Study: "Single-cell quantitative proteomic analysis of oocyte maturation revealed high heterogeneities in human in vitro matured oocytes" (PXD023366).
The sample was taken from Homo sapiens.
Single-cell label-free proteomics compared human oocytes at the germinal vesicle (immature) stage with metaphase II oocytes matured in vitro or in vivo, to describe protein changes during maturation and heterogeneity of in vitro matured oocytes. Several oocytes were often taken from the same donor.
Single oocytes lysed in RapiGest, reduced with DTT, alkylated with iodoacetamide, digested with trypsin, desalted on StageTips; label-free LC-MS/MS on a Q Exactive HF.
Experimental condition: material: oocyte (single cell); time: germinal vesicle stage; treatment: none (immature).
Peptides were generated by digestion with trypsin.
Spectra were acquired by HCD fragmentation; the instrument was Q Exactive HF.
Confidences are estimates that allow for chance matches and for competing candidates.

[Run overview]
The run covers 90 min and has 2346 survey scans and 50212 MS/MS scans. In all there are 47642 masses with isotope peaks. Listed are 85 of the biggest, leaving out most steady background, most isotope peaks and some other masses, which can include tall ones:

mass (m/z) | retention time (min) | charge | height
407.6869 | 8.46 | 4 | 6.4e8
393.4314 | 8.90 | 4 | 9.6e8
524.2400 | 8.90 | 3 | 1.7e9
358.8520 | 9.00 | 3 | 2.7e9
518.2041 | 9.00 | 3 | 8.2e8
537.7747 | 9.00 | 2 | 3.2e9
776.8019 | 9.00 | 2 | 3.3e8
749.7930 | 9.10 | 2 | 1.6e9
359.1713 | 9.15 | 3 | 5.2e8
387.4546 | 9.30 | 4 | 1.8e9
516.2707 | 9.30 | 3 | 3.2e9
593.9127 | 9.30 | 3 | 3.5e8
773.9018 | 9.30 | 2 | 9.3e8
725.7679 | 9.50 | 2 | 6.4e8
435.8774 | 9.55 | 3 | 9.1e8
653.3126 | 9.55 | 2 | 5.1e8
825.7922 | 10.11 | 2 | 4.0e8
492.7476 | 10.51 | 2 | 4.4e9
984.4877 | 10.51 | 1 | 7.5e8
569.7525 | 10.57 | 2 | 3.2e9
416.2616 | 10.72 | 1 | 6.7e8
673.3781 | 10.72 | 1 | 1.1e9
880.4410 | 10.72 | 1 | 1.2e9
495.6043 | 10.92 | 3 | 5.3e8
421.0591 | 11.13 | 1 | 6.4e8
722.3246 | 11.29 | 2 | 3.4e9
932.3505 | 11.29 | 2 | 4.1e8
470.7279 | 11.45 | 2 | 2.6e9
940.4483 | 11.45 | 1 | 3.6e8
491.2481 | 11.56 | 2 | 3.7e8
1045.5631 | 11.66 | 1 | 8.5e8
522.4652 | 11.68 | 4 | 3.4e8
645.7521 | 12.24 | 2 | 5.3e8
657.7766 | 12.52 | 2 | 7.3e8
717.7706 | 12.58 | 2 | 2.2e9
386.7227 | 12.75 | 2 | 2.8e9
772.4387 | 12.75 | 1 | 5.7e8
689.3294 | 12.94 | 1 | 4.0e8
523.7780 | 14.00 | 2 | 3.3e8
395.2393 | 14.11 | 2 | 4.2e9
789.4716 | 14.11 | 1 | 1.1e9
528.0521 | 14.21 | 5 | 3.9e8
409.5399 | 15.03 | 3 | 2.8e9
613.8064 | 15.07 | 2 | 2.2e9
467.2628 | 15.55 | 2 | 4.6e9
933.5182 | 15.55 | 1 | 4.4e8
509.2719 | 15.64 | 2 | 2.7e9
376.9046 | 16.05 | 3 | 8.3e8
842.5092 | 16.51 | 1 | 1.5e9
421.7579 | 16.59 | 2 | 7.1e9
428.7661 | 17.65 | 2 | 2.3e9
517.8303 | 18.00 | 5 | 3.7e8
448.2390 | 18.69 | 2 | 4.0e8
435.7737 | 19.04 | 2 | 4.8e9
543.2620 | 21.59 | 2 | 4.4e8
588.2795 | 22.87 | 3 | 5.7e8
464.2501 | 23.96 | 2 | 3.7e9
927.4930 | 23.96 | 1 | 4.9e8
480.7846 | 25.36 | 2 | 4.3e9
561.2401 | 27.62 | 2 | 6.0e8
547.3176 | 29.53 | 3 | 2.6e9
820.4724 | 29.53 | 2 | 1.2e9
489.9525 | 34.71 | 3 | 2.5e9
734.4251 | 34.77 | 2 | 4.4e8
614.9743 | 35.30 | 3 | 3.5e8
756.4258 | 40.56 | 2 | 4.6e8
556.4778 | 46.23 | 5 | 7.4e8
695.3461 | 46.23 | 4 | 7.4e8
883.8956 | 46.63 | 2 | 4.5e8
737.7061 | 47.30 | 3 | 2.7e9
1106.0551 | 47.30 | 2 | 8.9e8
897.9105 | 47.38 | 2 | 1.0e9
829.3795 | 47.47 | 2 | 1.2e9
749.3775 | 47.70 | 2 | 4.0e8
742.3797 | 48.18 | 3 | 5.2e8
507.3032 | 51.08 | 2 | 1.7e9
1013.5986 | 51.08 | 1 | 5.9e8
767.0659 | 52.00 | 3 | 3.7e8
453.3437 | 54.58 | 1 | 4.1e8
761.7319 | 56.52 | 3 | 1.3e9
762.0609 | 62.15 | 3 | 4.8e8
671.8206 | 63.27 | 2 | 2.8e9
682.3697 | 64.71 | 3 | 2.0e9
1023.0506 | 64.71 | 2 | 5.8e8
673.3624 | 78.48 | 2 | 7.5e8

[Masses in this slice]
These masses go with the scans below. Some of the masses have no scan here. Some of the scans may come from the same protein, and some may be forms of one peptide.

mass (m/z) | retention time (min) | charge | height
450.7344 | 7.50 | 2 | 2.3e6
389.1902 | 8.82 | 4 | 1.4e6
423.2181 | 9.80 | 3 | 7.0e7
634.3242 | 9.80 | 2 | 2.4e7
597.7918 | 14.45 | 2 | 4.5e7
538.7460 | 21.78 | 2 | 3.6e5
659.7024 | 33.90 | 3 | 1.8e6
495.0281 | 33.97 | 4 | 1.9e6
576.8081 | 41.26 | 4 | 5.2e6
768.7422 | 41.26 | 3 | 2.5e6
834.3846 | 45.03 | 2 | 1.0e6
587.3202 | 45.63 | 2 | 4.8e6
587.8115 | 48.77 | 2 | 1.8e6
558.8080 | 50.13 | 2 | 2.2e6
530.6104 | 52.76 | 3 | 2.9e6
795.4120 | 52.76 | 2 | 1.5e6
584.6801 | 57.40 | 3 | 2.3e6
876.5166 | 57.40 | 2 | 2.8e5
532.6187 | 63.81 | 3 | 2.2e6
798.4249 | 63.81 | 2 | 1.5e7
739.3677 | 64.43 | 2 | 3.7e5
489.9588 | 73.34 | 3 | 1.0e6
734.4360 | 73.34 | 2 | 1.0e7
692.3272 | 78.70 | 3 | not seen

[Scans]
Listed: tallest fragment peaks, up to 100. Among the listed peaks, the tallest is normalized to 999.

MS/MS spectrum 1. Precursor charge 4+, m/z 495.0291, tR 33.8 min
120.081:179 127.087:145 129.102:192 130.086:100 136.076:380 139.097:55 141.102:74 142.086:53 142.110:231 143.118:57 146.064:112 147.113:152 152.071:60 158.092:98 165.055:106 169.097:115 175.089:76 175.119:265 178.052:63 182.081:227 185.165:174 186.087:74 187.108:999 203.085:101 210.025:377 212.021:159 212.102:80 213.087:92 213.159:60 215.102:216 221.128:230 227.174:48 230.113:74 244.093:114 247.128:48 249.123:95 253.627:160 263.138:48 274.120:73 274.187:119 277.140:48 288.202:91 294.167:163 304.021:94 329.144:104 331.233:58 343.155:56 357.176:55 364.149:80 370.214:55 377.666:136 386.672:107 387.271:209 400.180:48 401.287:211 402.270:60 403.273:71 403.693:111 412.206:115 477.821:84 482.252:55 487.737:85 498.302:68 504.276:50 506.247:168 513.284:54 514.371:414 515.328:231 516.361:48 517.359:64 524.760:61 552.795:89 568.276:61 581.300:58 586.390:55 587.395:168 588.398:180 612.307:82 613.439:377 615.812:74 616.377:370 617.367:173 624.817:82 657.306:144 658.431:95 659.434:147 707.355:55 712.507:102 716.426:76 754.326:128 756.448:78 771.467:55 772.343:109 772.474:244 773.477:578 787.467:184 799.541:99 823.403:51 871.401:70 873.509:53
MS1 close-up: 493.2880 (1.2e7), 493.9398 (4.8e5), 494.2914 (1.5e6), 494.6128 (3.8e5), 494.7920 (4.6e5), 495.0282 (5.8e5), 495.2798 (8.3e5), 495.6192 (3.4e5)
Interpreted peaks:
158.092 → y1-NH3
175.119 → y1
274.187 → y2
387.271 → y3
403.693 → b7-NH3++
412.206 → b7++
487.737 → b9-NH3++
498.302 → y4-NH3
515.328 → y4
552.795 → b10++
581.300 → b11++
612.307 → b5
615.812 → b12-H2O++
616.377 → y5
624.817 → b12++
823.403 → b7
873.509 → y8
Peptide: RPKDDPNPAIGSITQLVR (confident)

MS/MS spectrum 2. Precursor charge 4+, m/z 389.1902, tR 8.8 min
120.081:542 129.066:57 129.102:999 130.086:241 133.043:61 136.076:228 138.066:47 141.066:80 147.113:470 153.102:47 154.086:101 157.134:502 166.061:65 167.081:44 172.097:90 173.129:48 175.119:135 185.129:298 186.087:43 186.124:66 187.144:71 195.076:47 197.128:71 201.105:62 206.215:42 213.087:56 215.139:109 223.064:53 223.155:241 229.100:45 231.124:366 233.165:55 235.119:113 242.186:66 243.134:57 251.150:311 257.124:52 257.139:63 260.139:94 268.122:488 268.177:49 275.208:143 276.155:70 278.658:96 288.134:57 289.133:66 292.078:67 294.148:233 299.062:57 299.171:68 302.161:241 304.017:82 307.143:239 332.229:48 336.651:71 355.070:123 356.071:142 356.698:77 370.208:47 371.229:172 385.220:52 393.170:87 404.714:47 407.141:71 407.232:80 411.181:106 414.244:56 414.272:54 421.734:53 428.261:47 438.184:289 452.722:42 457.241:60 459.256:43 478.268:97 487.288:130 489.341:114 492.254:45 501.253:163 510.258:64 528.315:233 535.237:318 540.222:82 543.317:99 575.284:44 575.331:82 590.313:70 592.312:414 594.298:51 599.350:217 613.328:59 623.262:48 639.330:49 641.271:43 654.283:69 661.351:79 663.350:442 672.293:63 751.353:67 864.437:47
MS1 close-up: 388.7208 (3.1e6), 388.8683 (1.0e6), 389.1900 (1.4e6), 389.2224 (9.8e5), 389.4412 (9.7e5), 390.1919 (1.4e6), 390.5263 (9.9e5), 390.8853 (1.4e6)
Interpreted peaks:
129.102 → y1-H2O
130.086 → y1-NH3
133.043 → C(cam) immonium
147.113 → y1
223.155 → a2
251.150 → b2
268.122 → y4++
289.133 → y2-H2O
307.143 → y2
336.651 → y5++
393.170 → b3-H2O
411.181 → b3
438.184 → y3
457.241 → y7++
501.253 → b8-H2O++
510.258 → b8++
535.237 → y4
540.222 → b4
623.262 → b5-H2O
641.271 → b5
672.293 → y5
864.437 → b7-H2O
Peptide: HLC[Carbamidomethyl]ETLKHPMC[Carbamidomethyl]K (confident)

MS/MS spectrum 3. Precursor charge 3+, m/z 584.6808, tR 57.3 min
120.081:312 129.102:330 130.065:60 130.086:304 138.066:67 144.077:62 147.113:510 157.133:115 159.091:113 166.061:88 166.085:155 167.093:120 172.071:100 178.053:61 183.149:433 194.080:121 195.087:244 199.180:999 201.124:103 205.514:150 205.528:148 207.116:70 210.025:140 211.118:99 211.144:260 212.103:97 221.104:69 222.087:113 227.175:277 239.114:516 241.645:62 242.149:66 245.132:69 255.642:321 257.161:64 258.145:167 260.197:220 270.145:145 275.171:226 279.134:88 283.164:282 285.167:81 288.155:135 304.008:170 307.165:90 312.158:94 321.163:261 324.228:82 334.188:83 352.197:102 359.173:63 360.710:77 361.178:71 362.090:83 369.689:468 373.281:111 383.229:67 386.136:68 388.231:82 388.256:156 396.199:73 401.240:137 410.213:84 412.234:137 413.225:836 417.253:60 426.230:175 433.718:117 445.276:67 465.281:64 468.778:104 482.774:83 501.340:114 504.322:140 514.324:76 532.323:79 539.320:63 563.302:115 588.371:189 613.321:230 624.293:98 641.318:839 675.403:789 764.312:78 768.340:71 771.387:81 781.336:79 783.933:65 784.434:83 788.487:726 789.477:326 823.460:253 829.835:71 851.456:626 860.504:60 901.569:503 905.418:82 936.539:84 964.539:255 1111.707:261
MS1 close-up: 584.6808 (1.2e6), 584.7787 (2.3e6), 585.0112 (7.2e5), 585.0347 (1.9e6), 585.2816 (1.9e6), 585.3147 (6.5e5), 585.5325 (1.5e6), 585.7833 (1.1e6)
Interpreted peaks:
129.102 → y1-H2O
130.086 → y1-NH3
147.113 → y1
183.149 → PI-CO internal
199.180 → II-CO internal
201.124 → LS internal
207.116 → b3++
211.144 → PI internal
227.175 → II internal
242.149 → LQ internal
255.642 → b4++
257.161 → y2-H2O
258.145 → y2-NH3
270.145 → LSS-H2O internal
275.171 → y2
285.167 → b2
288.155 → LSS internal
312.158 → b5-H2O++
321.163 → b5++
324.228 → PII internal
361.178 → b6-NH3++
369.689 → b6++
388.256 → y3
396.199 → b3-NH3
401.240 → ILSS internal
413.225 → b3
426.230 → b7++
482.774 → b8++
501.340 → y4
539.320 → b9++
588.371 → y5
613.321 → a5
624.293 → b5-NH3
641.318 → b5
675.403 → y6
788.487 → y7
823.460 → a7
851.456 → b7
901.569 → y8
936.539 → a8
964.539 → b8
1111.707 → y10
Peptide: QRQPMPIILSSLLQK (confident)

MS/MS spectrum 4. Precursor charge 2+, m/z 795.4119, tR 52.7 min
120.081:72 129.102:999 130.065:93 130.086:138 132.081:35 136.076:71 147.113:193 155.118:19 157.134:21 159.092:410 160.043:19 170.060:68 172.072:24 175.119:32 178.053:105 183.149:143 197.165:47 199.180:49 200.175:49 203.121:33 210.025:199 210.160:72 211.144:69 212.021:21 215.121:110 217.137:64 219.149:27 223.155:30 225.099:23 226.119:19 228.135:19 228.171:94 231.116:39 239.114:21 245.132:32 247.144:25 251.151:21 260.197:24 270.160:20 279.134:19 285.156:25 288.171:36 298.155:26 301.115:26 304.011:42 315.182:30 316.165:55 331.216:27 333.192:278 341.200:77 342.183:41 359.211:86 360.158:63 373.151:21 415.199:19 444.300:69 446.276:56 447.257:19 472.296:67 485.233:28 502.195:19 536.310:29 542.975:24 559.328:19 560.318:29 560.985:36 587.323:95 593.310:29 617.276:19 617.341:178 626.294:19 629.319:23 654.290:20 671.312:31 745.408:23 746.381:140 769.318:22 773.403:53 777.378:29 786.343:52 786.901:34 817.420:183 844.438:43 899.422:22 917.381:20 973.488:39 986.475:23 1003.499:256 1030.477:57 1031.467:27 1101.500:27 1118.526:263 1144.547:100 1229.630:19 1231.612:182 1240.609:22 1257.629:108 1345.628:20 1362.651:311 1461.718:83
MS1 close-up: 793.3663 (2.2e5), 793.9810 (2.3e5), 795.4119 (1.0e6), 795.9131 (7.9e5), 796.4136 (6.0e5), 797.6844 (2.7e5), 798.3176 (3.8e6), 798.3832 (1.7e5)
Interpreted peaks:
129.102 → y1-H2O
130.086 → y1-NH3
147.113 → y1
159.092 → W immonium
172.072 → GN internal
200.175 → a2
203.121 → VM-CO internal
210.160 → b2-H2O
211.144 → b2-NH3
217.137 → ML-CO internal
228.135 → NL internal
228.171 → b2
231.116 → VM internal
245.132 → ML internal
285.156 → GNL internal
301.115 → EGN internal
315.182 → y2-H2O
316.165 → y2-NH3
331.216 → a3
333.192 → y2
341.200 → b3-H2O
342.183 → b3-NH3
359.211 → b3
360.158 → MLD internal
373.151 → DWA internal
415.199 → LDW internal
444.300 → a4
446.276 → y3
472.296 → b4
502.195 → DWAE internal
559.328 → a5
560.318 → y4
587.323 → b5
617.341 → y5
629.319 → b11++
745.408 → a6
746.381 → y6
773.403 → b6
786.901 → p-NH3++
817.420 → y7
844.438 → b7
973.488 → b8
986.475 → y8-NH3
1003.499 → y8
1101.500 → y9-NH3
1118.526 → y9
1144.547 → b10
1229.630 → a11
1231.612 → y10
1240.609 → b11-NH3
1257.629 → b11
1345.628 → y11-NH3
1362.651 → y11
1461.718 → y12
Peptide: KVMLDWAEGNLWK (confident)

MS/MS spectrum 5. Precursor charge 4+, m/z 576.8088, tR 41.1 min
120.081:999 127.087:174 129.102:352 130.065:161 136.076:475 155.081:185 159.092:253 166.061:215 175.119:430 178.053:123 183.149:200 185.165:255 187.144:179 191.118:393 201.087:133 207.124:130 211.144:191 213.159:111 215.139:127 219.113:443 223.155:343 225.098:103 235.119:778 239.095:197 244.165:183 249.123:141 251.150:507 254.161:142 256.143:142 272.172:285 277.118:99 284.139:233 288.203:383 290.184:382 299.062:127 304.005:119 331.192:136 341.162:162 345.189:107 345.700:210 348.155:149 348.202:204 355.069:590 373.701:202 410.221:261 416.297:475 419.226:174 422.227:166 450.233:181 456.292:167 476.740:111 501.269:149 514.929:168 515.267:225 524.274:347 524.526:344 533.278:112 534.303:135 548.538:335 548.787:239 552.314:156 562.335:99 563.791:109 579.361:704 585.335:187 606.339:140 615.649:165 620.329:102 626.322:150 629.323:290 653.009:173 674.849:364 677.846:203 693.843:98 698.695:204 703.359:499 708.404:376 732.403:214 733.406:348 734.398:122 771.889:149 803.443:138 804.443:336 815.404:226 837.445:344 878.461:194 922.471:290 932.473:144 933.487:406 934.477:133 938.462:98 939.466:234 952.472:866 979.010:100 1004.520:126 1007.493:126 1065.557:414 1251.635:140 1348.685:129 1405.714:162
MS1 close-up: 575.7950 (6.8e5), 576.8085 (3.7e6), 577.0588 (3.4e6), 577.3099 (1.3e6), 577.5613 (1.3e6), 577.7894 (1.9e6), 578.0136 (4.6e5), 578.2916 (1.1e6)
Interpreted peaks:
127.087 → GP-CO internal
136.076 → Y immonium
155.081 → GP internal
159.092 → W immonium
175.119 → y1
183.149 → a2
187.144 → LT-CO internal
207.124 → PH-CO internal
211.144 → b2
215.139 → LT internal
223.155 → HL-CO internal
225.098 → SH internal
235.119 → PH internal
251.150 → HL internal
256.143 → PW-CO internal
284.139 → PW internal
288.203 → y2
290.184 → y4++
341.162 → GPW internal
345.700 → y5-H2O++
348.202 → b3
410.221 → y6-H2O++
416.297 → y3
419.226 → y6++
450.233 → y10+++
476.740 → y7++
514.929 → y12+++
515.267 → y12+++ isotope
524.274 → y8-H2O++
533.278 → y8++
548.538 → y18++++
548.787 → y18++++ isotope
562.335 → b5
579.361 → y4
620.329 → b11++
626.322 → y9++
653.009 → y16+++
674.849 → y10++
698.695 → y17+++
703.359 → y11++
708.404 → y5
771.889 → y12++
815.404 → y13++
837.445 → y6
922.471 → y15++
952.472 → y7
979.010 → y16++
1065.557 → y8
1251.635 → y9
1348.685 → y10
1405.714 → y11
Peptide: IPHLTISHGPWIDEEYKIR (confident)

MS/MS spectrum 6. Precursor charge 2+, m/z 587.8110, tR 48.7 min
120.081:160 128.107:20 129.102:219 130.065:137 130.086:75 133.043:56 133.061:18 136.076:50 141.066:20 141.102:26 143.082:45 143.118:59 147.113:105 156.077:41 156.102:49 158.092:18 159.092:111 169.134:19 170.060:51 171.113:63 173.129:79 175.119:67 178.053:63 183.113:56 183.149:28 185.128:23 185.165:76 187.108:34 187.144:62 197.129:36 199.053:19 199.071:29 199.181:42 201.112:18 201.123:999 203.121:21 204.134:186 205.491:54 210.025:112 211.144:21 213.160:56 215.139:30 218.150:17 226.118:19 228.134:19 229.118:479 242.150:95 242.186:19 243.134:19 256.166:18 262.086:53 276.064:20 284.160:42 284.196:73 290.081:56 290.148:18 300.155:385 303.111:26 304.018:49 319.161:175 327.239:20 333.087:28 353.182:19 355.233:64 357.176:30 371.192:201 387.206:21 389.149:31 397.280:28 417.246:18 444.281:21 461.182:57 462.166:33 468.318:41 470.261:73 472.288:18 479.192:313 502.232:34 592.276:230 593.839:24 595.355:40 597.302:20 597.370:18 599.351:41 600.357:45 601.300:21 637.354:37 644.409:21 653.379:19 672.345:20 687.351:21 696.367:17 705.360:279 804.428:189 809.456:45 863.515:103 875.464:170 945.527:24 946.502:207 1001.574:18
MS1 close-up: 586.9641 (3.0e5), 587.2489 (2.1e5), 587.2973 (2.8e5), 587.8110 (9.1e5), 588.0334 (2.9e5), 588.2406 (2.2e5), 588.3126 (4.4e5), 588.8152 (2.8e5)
Interpreted peaks:
129.102 → y1-H2O
130.086 → y1-NH3
133.043 → C(cam) immonium
143.082 → AA internal
143.118 → AV-CO internal
147.113 → y1
171.113 → AV internal
185.128 → IA internal
185.165 → VL-CO internal
187.108 → y2-NH3
201.123 → a2
204.134 → y2
213.160 → VL internal
229.118 → b2
242.150 → AAV internal
256.166 → IAA internal
276.064 → C[Carbamidomethyl]N[Deamidated] internal
284.196 → AVL internal
300.155 → b3
319.161 → y3
333.087 → C[Carbamidomethyl]N[Deamidated]G internal
353.182 → y6++
355.233 → IAAV internal
371.192 → b4
387.206 → LIC[Carbamidomethyl] internal
389.149 → IC[Carbamidomethyl]N[Deamidated] internal
397.280 → AVLI internal
461.182 → y4-H2O
462.166 → y4-NH3
470.261 → b5
479.192 → y4
502.232 → LIC[Carbamidomethyl]N[Deamidated] internal
592.276 → y5
705.360 → y6
804.428 → y7
875.464 → y8
946.502 → y9
Peptide: DIAAVLIC[Carbamidomethyl]N[Deamidated]GK (confident)

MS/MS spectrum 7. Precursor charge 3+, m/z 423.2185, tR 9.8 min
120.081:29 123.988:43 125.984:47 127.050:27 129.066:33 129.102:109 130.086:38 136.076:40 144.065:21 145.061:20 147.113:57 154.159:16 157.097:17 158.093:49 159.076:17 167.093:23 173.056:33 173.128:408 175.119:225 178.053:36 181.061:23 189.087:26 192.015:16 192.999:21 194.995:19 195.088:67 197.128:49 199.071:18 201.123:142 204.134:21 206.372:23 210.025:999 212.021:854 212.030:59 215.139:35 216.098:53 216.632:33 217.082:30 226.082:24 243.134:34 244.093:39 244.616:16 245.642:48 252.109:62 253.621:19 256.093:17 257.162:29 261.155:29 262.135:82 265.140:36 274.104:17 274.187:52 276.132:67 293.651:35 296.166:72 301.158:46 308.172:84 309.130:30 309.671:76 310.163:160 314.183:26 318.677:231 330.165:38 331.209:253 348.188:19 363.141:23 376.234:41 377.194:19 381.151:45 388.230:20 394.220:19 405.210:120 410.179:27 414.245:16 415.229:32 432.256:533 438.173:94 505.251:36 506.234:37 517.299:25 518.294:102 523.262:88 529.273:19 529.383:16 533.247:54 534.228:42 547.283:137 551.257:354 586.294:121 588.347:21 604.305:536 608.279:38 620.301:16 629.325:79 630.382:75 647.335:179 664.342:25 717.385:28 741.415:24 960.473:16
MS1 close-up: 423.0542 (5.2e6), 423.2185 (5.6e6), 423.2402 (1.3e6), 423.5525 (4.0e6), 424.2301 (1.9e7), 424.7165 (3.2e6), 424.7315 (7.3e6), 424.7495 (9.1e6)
Interpreted peaks:
158.093 → y1-NH3
175.119 → y1
216.632 → y4++
256.093 → GDT-H2O internal
257.162 → y2-NH3
265.140 → y5-H2O++
274.104 → GDT internal
274.187 → y2
276.132 → b5++
293.651 → y6-H2O++
308.172 → b3
309.130 → GHN internal
314.183 → y3-NH3
331.209 → y3
363.141 → HNE-H2O internal
381.151 → HNE internal
414.245 → y4-H2O
415.229 → y4-NH3
432.256 → y4
438.173 → GHNE internal
523.262 → a5
529.273 → y5-H2O
533.247 → b5-H2O
534.228 → b5-NH3
547.283 → y5
551.257 → b5
586.294 → y6-H2O
604.305 → y6
664.342 → b6
717.385 → y7
960.473 → y9
Peptide: LGHNEIGDTGVR (confident)

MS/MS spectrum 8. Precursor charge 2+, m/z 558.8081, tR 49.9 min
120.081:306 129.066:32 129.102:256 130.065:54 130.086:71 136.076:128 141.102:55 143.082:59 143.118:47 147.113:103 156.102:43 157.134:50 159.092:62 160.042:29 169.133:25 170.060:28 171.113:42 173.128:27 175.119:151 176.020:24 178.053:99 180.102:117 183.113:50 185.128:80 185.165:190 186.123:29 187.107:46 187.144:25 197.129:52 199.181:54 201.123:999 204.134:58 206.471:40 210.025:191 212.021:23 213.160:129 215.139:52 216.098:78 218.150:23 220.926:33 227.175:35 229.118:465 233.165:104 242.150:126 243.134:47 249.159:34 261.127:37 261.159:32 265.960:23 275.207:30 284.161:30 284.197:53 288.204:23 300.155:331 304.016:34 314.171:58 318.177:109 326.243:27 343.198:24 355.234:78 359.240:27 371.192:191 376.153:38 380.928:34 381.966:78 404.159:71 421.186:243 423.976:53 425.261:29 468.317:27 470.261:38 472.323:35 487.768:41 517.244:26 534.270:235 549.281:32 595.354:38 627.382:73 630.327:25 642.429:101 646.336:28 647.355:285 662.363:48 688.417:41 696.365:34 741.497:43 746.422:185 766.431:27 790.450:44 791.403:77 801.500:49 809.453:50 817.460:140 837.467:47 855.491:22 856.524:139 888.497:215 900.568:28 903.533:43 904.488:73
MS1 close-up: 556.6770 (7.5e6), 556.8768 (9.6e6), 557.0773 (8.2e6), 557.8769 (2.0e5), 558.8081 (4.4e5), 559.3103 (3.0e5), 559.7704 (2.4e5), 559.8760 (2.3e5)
Compared with scan 6, the neutral mass is about 58.01 Da lighter. Shared peaks include scan 6's b2, b3, b4, b5, y1 and y2. Shifted by that mass: scan 6's y4 to 421.186, y5 to 534.270, y6 to 647.355, y7 to 746.422, y8 to 817.460.
Interpreted peaks:
129.102 → y1-H2O
130.086 → y1-NH3
143.082 → AA internal
143.118 → AV-CO internal
147.113 → y1
157.134 → IA-CO internal
171.113 → AV internal
185.128 → IA internal
185.165 → VL-CO internal
186.123 → y2-H2O
187.107 → y2-NH3
199.181 → LI-CO internal
201.123 → a2
204.134 → y2
213.160 → VL internal
227.175 → LI internal
229.118 → b2
242.150 → AAV internal
284.197 → AVL internal
300.155 → b3
318.177 → y3
326.243 → VLI internal
343.198 → a4
355.234 → IAAV internal
371.192 → b4
404.159 → y4-NH3
421.186 → y4
470.261 → b5
517.244 → y5-NH3
534.270 → y5
630.327 → y6-NH3
647.355 → y6
746.422 → y7
817.460 → y8
888.497 → y9
Peptide: DIAAVLICNGK (confident)

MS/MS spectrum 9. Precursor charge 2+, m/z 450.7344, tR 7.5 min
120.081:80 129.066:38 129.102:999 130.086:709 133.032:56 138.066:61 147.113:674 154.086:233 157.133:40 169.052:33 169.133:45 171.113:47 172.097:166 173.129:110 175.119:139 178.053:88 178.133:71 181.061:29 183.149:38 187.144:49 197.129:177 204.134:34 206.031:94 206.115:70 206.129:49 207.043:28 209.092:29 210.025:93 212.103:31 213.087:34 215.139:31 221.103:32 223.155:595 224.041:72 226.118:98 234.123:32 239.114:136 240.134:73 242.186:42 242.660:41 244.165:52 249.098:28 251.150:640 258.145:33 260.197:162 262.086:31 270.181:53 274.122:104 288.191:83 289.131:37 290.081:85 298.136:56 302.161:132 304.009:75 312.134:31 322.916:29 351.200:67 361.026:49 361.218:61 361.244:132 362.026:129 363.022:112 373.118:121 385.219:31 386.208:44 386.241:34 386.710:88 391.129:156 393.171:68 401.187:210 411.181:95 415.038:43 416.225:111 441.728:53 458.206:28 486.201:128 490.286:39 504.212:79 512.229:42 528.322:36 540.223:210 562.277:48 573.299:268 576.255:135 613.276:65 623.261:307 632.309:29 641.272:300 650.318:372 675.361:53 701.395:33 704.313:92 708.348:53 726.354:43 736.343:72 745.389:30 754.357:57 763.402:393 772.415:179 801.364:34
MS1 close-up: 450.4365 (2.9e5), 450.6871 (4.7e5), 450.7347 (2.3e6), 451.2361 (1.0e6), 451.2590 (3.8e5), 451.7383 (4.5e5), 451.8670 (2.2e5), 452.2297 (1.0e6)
Against scan 2, this peptide measures about 653.28 Da lighter. The peaks in common include that scan's b2, b3, b4, b5 and y1.
Interpreted peaks:
129.102 → y1-H2O
130.086 → y1-NH3
147.113 → y1
187.144 → TL-CO internal
197.129 → TL-H2O internal
215.139 → TL internal
223.155 → a2
242.186 → y2-H2O
251.150 → b2
260.197 → y2
262.086 → C[Carbamidomethyl]E-CO internal
274.122 → LC[Carbamidomethyl] internal
290.081 → C[Carbamidomethyl]E internal
312.134 → b5-H2O++
361.244 → y3
373.118 → C[Carbamidomethyl]ET-H2O internal
391.129 → C[Carbamidomethyl]ET internal
393.171 → b3-H2O
411.181 → b3
441.728 → p-H2O++
490.286 → y4
504.212 → LC[Carbamidomethyl]ET internal
512.229 → a4
540.223 → b4
613.276 → a5
623.261 → b5-H2O
632.309 → y5-H2O
641.272 → b5
650.318 → y5
736.343 → b6-H2O
745.389 → y6-H2O
754.357 → b6
763.402 → y6
Peptide: HLC[Carbamidomethyl]ETLK (confident)

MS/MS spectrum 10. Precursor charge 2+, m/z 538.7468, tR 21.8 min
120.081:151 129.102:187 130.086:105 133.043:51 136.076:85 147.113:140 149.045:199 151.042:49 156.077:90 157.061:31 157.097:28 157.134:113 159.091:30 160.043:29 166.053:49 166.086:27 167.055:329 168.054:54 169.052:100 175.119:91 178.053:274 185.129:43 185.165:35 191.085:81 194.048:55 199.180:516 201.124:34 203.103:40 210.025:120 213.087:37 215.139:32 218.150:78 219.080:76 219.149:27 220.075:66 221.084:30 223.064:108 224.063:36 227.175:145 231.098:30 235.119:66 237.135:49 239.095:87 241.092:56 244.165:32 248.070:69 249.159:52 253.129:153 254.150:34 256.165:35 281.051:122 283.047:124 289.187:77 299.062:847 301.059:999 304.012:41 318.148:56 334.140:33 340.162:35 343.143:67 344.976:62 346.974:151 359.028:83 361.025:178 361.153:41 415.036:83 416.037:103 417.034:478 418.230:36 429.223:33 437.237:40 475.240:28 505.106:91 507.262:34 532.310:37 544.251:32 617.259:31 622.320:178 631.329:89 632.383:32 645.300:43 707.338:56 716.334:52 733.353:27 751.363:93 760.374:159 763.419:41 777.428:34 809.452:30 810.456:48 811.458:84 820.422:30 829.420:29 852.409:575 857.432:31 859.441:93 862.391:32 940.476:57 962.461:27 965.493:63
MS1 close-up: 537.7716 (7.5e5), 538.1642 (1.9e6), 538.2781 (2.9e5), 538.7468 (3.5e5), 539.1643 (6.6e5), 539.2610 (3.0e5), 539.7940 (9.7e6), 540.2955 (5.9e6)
Interpreted peaks:
120.081 → F immonium
133.043 → a1
156.077 → y1
220.075 → a2
235.119 → y2-H2O
248.070 → b2
253.129 → y2
340.162 → y3
343.143 → b3-H2O
361.153 → b3
544.251 → y5
645.300 → y6
716.334 → y7
829.420 → y8
Peptide: C[Carbamidomethyl]SLATGFSPH (probable)

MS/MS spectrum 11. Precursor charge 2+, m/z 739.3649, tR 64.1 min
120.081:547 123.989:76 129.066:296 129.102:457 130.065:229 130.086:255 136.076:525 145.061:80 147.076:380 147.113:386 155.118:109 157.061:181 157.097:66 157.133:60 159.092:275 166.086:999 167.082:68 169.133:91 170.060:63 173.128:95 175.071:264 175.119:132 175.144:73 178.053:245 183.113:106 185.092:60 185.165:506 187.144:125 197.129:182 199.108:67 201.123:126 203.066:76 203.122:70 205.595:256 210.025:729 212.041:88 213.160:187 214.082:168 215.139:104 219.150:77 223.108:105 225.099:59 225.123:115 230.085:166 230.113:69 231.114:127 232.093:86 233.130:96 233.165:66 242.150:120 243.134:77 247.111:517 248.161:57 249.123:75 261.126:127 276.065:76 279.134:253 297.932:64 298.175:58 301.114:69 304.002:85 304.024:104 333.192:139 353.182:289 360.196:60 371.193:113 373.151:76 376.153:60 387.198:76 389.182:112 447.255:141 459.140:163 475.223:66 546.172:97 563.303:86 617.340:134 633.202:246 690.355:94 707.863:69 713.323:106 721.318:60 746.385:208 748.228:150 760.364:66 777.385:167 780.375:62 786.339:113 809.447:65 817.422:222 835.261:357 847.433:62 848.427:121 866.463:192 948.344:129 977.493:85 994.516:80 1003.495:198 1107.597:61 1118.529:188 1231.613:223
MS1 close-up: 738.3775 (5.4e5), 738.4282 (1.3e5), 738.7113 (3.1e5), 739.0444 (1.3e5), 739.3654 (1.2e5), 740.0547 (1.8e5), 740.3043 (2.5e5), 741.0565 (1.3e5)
Relative to scan 4, the neutral mass is about 112.09 Da lighter. The peaks in common include scan 4's y1, y2, y5, y6, y7, y8, y9 and y10. Moved by the same mass: that scan's b3 to 247.111 (b2 here), b4 to 360.196 (b3 here), b5 to 475.223 (b4 here).
Interpreted peaks:
129.102 → y1-H2O
130.086 → y1-NH3
147.113 → y1
159.092 → W immonium
183.113 → b2-CH4SO
247.111 → b2
333.192 → y2
360.196 → b3
475.223 → b4
617.340 → y5
746.385 → y6
817.422 → y7
1003.495 → y8
1118.529 → y9
1231.613 → y10
Peptide: VM[Oxidation]LDWAEGNLWK (confident)

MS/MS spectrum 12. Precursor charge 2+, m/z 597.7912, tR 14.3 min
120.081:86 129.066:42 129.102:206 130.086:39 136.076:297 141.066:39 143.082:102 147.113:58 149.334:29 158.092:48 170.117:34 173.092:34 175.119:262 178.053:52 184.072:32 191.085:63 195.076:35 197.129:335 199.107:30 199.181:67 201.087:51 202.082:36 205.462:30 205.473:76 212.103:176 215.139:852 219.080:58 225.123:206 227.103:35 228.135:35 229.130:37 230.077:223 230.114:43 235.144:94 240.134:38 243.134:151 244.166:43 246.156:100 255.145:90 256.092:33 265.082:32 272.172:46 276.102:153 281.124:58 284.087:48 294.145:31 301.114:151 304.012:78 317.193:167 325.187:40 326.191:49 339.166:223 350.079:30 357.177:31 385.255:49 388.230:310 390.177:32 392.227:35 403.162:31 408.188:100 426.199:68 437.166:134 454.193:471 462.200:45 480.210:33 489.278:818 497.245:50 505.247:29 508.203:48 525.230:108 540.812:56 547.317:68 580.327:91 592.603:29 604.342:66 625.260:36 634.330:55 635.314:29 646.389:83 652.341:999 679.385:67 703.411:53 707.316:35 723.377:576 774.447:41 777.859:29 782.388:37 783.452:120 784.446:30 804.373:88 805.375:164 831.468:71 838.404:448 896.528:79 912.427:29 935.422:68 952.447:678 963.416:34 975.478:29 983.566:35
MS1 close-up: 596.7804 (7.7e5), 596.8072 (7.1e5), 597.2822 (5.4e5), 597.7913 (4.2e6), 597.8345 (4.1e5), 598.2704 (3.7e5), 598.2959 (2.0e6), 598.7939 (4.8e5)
Interpreted peaks:
136.076 → Y immonium
143.082 → AA internal
158.092 → y1-NH3
173.092 → TA internal
175.119 → y1
202.082 → ND-CO internal
215.139 → a2
225.123 → b2-H2O
228.135 → LN internal
229.130 → y2-NH3
230.077 → ND internal
243.134 → b2
246.156 → y2
301.114 → NDA internal
317.193 → y3
339.166 → b3-H2O
357.177 → b3
388.230 → y4
454.193 → b4-H2O
489.278 → y5
525.230 → b5-H2O
634.330 → y6-H2O
635.314 → y6-NH3
652.341 → y6
723.377 → y7
838.404 → y8
935.422 → y9-NH3
952.447 → y9
Peptide: ELNDAYTAAAR (confident)

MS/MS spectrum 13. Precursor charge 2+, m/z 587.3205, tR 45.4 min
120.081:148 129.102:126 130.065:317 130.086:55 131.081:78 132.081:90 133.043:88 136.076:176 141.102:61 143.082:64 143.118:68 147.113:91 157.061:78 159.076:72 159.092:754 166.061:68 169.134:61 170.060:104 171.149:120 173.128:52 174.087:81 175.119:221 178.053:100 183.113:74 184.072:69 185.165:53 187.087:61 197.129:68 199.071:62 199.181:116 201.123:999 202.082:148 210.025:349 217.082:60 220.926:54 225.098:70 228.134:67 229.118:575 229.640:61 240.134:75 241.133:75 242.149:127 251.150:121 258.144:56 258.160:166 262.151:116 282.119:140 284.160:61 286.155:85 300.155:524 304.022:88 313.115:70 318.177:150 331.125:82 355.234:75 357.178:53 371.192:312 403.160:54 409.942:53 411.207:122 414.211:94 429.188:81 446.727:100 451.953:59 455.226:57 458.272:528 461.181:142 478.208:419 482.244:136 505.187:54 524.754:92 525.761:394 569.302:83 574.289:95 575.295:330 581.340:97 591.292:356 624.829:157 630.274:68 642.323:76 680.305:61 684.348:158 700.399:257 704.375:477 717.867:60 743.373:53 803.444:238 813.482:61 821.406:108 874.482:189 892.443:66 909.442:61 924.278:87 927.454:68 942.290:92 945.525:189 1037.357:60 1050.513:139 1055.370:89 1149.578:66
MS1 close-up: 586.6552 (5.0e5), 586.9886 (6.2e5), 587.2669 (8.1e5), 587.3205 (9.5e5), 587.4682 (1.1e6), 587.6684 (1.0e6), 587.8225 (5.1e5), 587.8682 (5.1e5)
Against scan 8, this peptide measures about 57.02 Da heavier. Shared peaks include scan 8's b2, b3, b4, y1 and y3. Shifted by that mass: that scan's y4 to 478.208, y5 to 591.292, y6 to 704.375, y7 to 803.444, y8 to 874.482.
Interpreted peaks:
129.102 → y1-H2O
130.086 → y1-NH3
133.043 → C(cam) immonium
147.113 → y1
201.123 → a2
229.118 → b2
242.149 → AAV internal
300.155 → b3
318.177 → y3
355.234 → IAAV internal
371.192 → b4
461.181 → y4-NH3
478.208 → y4
591.292 → y5
704.375 → y6
803.444 → y7
874.482 → y8
945.525 → y9
Peptide: DIAAVLIC[Carbamidomethyl]NGK (confident)

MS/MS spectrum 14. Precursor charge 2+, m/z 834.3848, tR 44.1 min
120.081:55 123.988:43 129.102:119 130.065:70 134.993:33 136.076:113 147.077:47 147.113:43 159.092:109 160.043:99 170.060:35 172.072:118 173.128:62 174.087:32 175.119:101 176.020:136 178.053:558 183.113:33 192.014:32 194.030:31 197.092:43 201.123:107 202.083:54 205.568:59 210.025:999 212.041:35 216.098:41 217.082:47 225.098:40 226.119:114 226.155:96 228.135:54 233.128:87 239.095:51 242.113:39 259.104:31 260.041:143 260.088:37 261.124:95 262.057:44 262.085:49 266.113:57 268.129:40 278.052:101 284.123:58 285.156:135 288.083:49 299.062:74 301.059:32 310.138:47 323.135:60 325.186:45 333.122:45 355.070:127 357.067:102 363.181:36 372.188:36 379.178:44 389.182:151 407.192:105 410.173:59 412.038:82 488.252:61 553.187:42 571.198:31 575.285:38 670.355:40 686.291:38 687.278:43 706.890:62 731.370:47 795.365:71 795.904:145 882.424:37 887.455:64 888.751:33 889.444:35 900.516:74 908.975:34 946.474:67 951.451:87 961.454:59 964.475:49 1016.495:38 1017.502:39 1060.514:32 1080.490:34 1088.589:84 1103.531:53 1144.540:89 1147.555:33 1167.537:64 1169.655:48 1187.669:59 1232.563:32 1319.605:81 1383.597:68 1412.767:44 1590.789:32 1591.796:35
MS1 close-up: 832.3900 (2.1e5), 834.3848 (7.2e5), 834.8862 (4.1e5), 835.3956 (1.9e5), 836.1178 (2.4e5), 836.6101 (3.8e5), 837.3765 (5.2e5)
Interpreted peaks:
159.092 → W immonium
172.072 → b2
175.119 → y1
268.129 → b3-NH3
285.156 → b3
372.188 → b4
379.178 → y3
731.370 → y6-CH4SO
795.365 → y6
887.455 → y8-CH4SO
951.451 → y8
1016.495 → y9-CH4SO
1017.502 → y9-CH4SO isotope
1080.490 → y9
1103.531 → y10-CH4SO
1167.537 → y10
1319.605 → y12-CH4SO
1383.597 → y12
Peptide: NGLSESEGVMWVGM[Oxidation]R (possible); or NGLSESEGVM[Oxidation]WVGMR (unlikely)
Same sequence; the site is what is uncertain.

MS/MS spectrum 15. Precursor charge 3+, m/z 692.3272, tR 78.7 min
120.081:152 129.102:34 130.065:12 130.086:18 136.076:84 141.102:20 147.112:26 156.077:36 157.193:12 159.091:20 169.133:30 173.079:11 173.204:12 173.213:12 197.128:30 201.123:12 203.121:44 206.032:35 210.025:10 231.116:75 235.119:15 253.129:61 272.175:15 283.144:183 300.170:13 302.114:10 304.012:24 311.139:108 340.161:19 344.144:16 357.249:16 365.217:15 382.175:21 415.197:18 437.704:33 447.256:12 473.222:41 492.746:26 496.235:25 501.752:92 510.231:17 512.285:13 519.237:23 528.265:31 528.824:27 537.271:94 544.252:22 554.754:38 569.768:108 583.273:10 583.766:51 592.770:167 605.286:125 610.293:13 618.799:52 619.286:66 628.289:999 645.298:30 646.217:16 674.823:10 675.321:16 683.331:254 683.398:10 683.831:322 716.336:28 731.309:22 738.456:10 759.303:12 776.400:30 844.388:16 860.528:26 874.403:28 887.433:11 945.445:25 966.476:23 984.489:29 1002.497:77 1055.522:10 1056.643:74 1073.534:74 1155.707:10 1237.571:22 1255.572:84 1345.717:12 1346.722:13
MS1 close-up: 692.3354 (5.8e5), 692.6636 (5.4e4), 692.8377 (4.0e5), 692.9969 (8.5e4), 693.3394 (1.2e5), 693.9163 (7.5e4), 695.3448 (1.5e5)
Against scan 10, the neutral mass is about 998.48 Da heavier. Shared peaks include that scan's y1, y2, y3, y5, y6 and y7.
Interpreted peaks:
120.081 → F immonium
156.077 → y1
159.091 → W immonium
235.119 → y2-H2O
253.129 → y2
272.175 → a2
300.170 → b2
340.161 → y3
415.197 → b3
544.252 → y5
645.298 → y6
716.336 → y7
Peptide: IWDMTPVVGC[Carbamidomethyl]SLATGFSPH (probable)

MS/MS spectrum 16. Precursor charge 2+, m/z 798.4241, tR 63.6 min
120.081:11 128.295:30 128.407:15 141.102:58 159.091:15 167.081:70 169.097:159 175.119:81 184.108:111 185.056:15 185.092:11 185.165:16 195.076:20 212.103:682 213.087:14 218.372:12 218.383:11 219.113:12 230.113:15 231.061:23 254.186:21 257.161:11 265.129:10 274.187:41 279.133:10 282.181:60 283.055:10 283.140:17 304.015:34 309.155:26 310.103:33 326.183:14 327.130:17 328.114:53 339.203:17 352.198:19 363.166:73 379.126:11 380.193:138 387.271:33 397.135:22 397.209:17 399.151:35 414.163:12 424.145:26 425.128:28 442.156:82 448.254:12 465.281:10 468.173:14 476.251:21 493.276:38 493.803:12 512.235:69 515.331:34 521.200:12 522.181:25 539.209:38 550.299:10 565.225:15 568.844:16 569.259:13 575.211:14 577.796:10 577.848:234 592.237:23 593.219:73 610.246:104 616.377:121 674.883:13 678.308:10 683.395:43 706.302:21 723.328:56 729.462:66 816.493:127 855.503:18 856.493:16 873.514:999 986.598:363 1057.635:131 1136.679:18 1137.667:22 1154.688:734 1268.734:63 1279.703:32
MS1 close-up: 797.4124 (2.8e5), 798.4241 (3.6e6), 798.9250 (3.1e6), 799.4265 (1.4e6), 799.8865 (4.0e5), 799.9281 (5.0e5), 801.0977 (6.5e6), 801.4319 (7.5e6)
Relative to scan 1, this peptide measures about 381.25 Da lighter. Shared peaks include that scan's y1, y2, y3, y4, y5 and y8. Shifted by that mass: that scan's b7 to 442.156 (b4 here).
Interpreted peaks:
141.102 → PA-CO internal
169.097 → PA internal
175.119 → y1
184.108 → PN-CO internal
185.092 → DP-CO internal
212.103 → PN internal
213.087 → DP internal
230.113 → TQ internal
231.061 → b2
257.161 → y2-NH3
274.187 → y2
282.181 → PAI internal
283.140 → NPA internal
309.155 → PNP internal
310.103 → b3-H2O
327.130 → DPN internal
328.114 → b3
339.203 → PAIG internal
380.193 → PNPA internal
387.271 → y3
414.163 → a4
424.145 → b4-H2O
425.128 → b4-NH3
442.156 → b4
493.276 → PNPAI internal
493.803 → y9++
515.331 → y4
521.200 → b5-H2O
522.181 → b5-NH3
539.209 → b5
550.299 → PNPAIG internal
568.844 → y11-H2O++
577.848 → y11++
592.237 → b6-H2O
593.219 → b6-NH3
610.246 → b6
616.377 → y5
674.883 → y13-NH3++
683.395 → y13++
706.302 → b7-NH3
723.328 → b7
729.462 → y6
816.493 → y7
855.503 → y8-H2O
856.493 → y8-NH3
873.514 → y8
986.598 → y9
1057.635 → y10
1136.679 → y11-H2O
1137.667 → y11-NH3
1154.688 → y11
1268.734 → y12
Peptide: DDPNPAIGSITQLVR (confident)

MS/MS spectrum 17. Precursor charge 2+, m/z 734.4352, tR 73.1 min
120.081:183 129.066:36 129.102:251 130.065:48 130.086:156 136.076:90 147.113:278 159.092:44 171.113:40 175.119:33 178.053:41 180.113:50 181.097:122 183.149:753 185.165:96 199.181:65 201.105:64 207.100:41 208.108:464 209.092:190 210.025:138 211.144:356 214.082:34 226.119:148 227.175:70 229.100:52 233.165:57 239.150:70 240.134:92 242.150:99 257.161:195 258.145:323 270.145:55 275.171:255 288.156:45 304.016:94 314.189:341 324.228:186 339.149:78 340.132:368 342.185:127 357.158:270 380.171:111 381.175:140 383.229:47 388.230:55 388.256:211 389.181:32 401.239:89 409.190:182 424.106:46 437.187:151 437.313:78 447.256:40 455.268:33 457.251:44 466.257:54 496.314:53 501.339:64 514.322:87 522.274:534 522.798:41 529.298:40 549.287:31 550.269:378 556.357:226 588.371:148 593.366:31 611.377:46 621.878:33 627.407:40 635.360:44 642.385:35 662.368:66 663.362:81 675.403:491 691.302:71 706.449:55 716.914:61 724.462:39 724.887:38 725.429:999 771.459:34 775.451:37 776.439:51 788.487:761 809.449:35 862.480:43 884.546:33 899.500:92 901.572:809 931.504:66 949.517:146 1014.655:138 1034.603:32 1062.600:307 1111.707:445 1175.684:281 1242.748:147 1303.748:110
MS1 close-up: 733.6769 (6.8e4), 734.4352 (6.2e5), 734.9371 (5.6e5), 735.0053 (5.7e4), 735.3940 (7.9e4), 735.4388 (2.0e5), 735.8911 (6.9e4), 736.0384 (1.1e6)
Relative to scan 3, this peptide measures about 284.16 Da lighter. The peaks in common include that scan's y2, y3, y4, y5, y6, y7, y8 and y10. Moved by the same mass: that scan's b5 to 357.158 (b3 here).
Interpreted peaks:
129.102 → y1-H2O
130.086 → y1-NH3
147.113 → y1
183.149 → PI-CO internal
199.181 → II-CO internal
201.105 → PM-CO internal
208.108 → b2-H2O
209.092 → b2-NH3
211.144 → PI internal
226.119 → b2
227.175 → II internal
229.100 → PM internal
242.150 → LQ internal
257.161 → y2-H2O
258.145 → y2-NH3
270.145 → LSS-H2O internal
275.171 → y2
288.156 → LSS internal
324.228 → PII internal
339.149 → b3-H2O
340.132 → b3-NH3
342.185 → MPI internal
357.158 → b3
388.256 → y3
401.239 → ILSS internal
437.187 → b4-NH3
437.313 → PIIL internal
455.268 → MPII internal
501.339 → y4
549.287 → b5-H2O
550.269 → b5-NH3
556.357 → y10++
588.371 → y5
611.377 → PIILSS internal
621.878 → y11++
662.368 → b6-H2O
675.403 → y6
725.429 → p-H2O++
771.459 → y7-NH3
775.451 → b7-H2O
776.439 → b7-NH3
788.487 → y7
862.480 → b8-H2O
884.546 → y8-NH3
901.572 → y8
949.517 → b9-H2O
1014.655 → y9
1062.600 → b10-H2O
1111.707 → y10
1175.684 → b11-H2O
1242.748 → y11
1303.748 → b12-H2O
Peptide: QPMPIILSSLLQK (confident)

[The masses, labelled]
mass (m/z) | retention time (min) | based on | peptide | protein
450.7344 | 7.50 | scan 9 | HLC[Carbamidomethyl]ETLK | NLRP9
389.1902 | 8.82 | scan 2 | HLC[Carbamidomethyl]ETLKHPMC[Carbamidomethyl]K | NLRP9
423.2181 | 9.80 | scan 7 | LGHNEIGDTGVR | NLRP9
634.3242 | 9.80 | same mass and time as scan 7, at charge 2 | LGHNEIGDTGVR | NLRP9
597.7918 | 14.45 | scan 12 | ELNDAYTAAAR | NLRP9
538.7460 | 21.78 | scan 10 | C[Carbamidomethyl]SLATGFSPH | WDFY1
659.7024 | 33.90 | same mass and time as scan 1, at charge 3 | RPKDDPNPAIGSITQLVR | NLRP9
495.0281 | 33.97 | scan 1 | RPKDDPNPAIGSITQLVR | NLRP9
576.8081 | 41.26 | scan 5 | IPHLTISHGPWIDEEYKIR | NLRP9
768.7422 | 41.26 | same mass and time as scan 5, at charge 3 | IPHLTISHGPWIDEEYKIR | NLRP9
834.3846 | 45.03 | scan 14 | NGLSESEGVMWVGM[Oxidation]R (site uncertain) | NLRP9
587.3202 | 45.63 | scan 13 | DIAAVLIC[Carbamidomethyl]NGK | NLRP9
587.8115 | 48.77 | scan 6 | DIAAVLIC[Carbamidomethyl]N[Deamidated]GK | NLRP9
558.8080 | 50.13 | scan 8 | DIAAVLICNGK | NLRP9
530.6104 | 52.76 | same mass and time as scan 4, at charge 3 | KVMLDWAEGNLWK | NLRP9
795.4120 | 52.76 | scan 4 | KVMLDWAEGNLWK | NLRP9
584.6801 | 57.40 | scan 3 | QRQPMPIILSSLLQK | NLRP9
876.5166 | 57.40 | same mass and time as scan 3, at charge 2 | QRQPMPIILSSLLQK | NLRP9
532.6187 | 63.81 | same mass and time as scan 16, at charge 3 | DDPNPAIGSITQLVR | NLRP9
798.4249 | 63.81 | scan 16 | DDPNPAIGSITQLVR | NLRP9
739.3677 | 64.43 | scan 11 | VM[Oxidation]LDWAEGNLWK | NLRP9
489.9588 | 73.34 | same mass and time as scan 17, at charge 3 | QPMPIILSSLLQK | NLRP9
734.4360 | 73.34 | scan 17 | QPMPIILSSLLQK | NLRP9
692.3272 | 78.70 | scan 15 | IWDMTPVVGC[Carbamidomethyl]SLATGFSPH | WDFY1

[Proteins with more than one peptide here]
- Scans 1, 2, 3, 4, 5, 6, 7, 8, 9, 11, 12, 13, 14, 16 and 17: 13 peptides of NACHT, LRR and PYD domains-containing protein 9 (NLRP9, Q7RTR0). These scans cover residues 134-144, 164-176, 249-263, 418-432, 461-478, 704-715, 847-857, 863-874 and 969-987 of its 991 residues.
- Scans 10 and 15: 2 peptides of WD repeat and FYVE domain-containing protein 1 (WDFY1, Q8IWB7). These scans cover residues 392-410 of its 410 residues.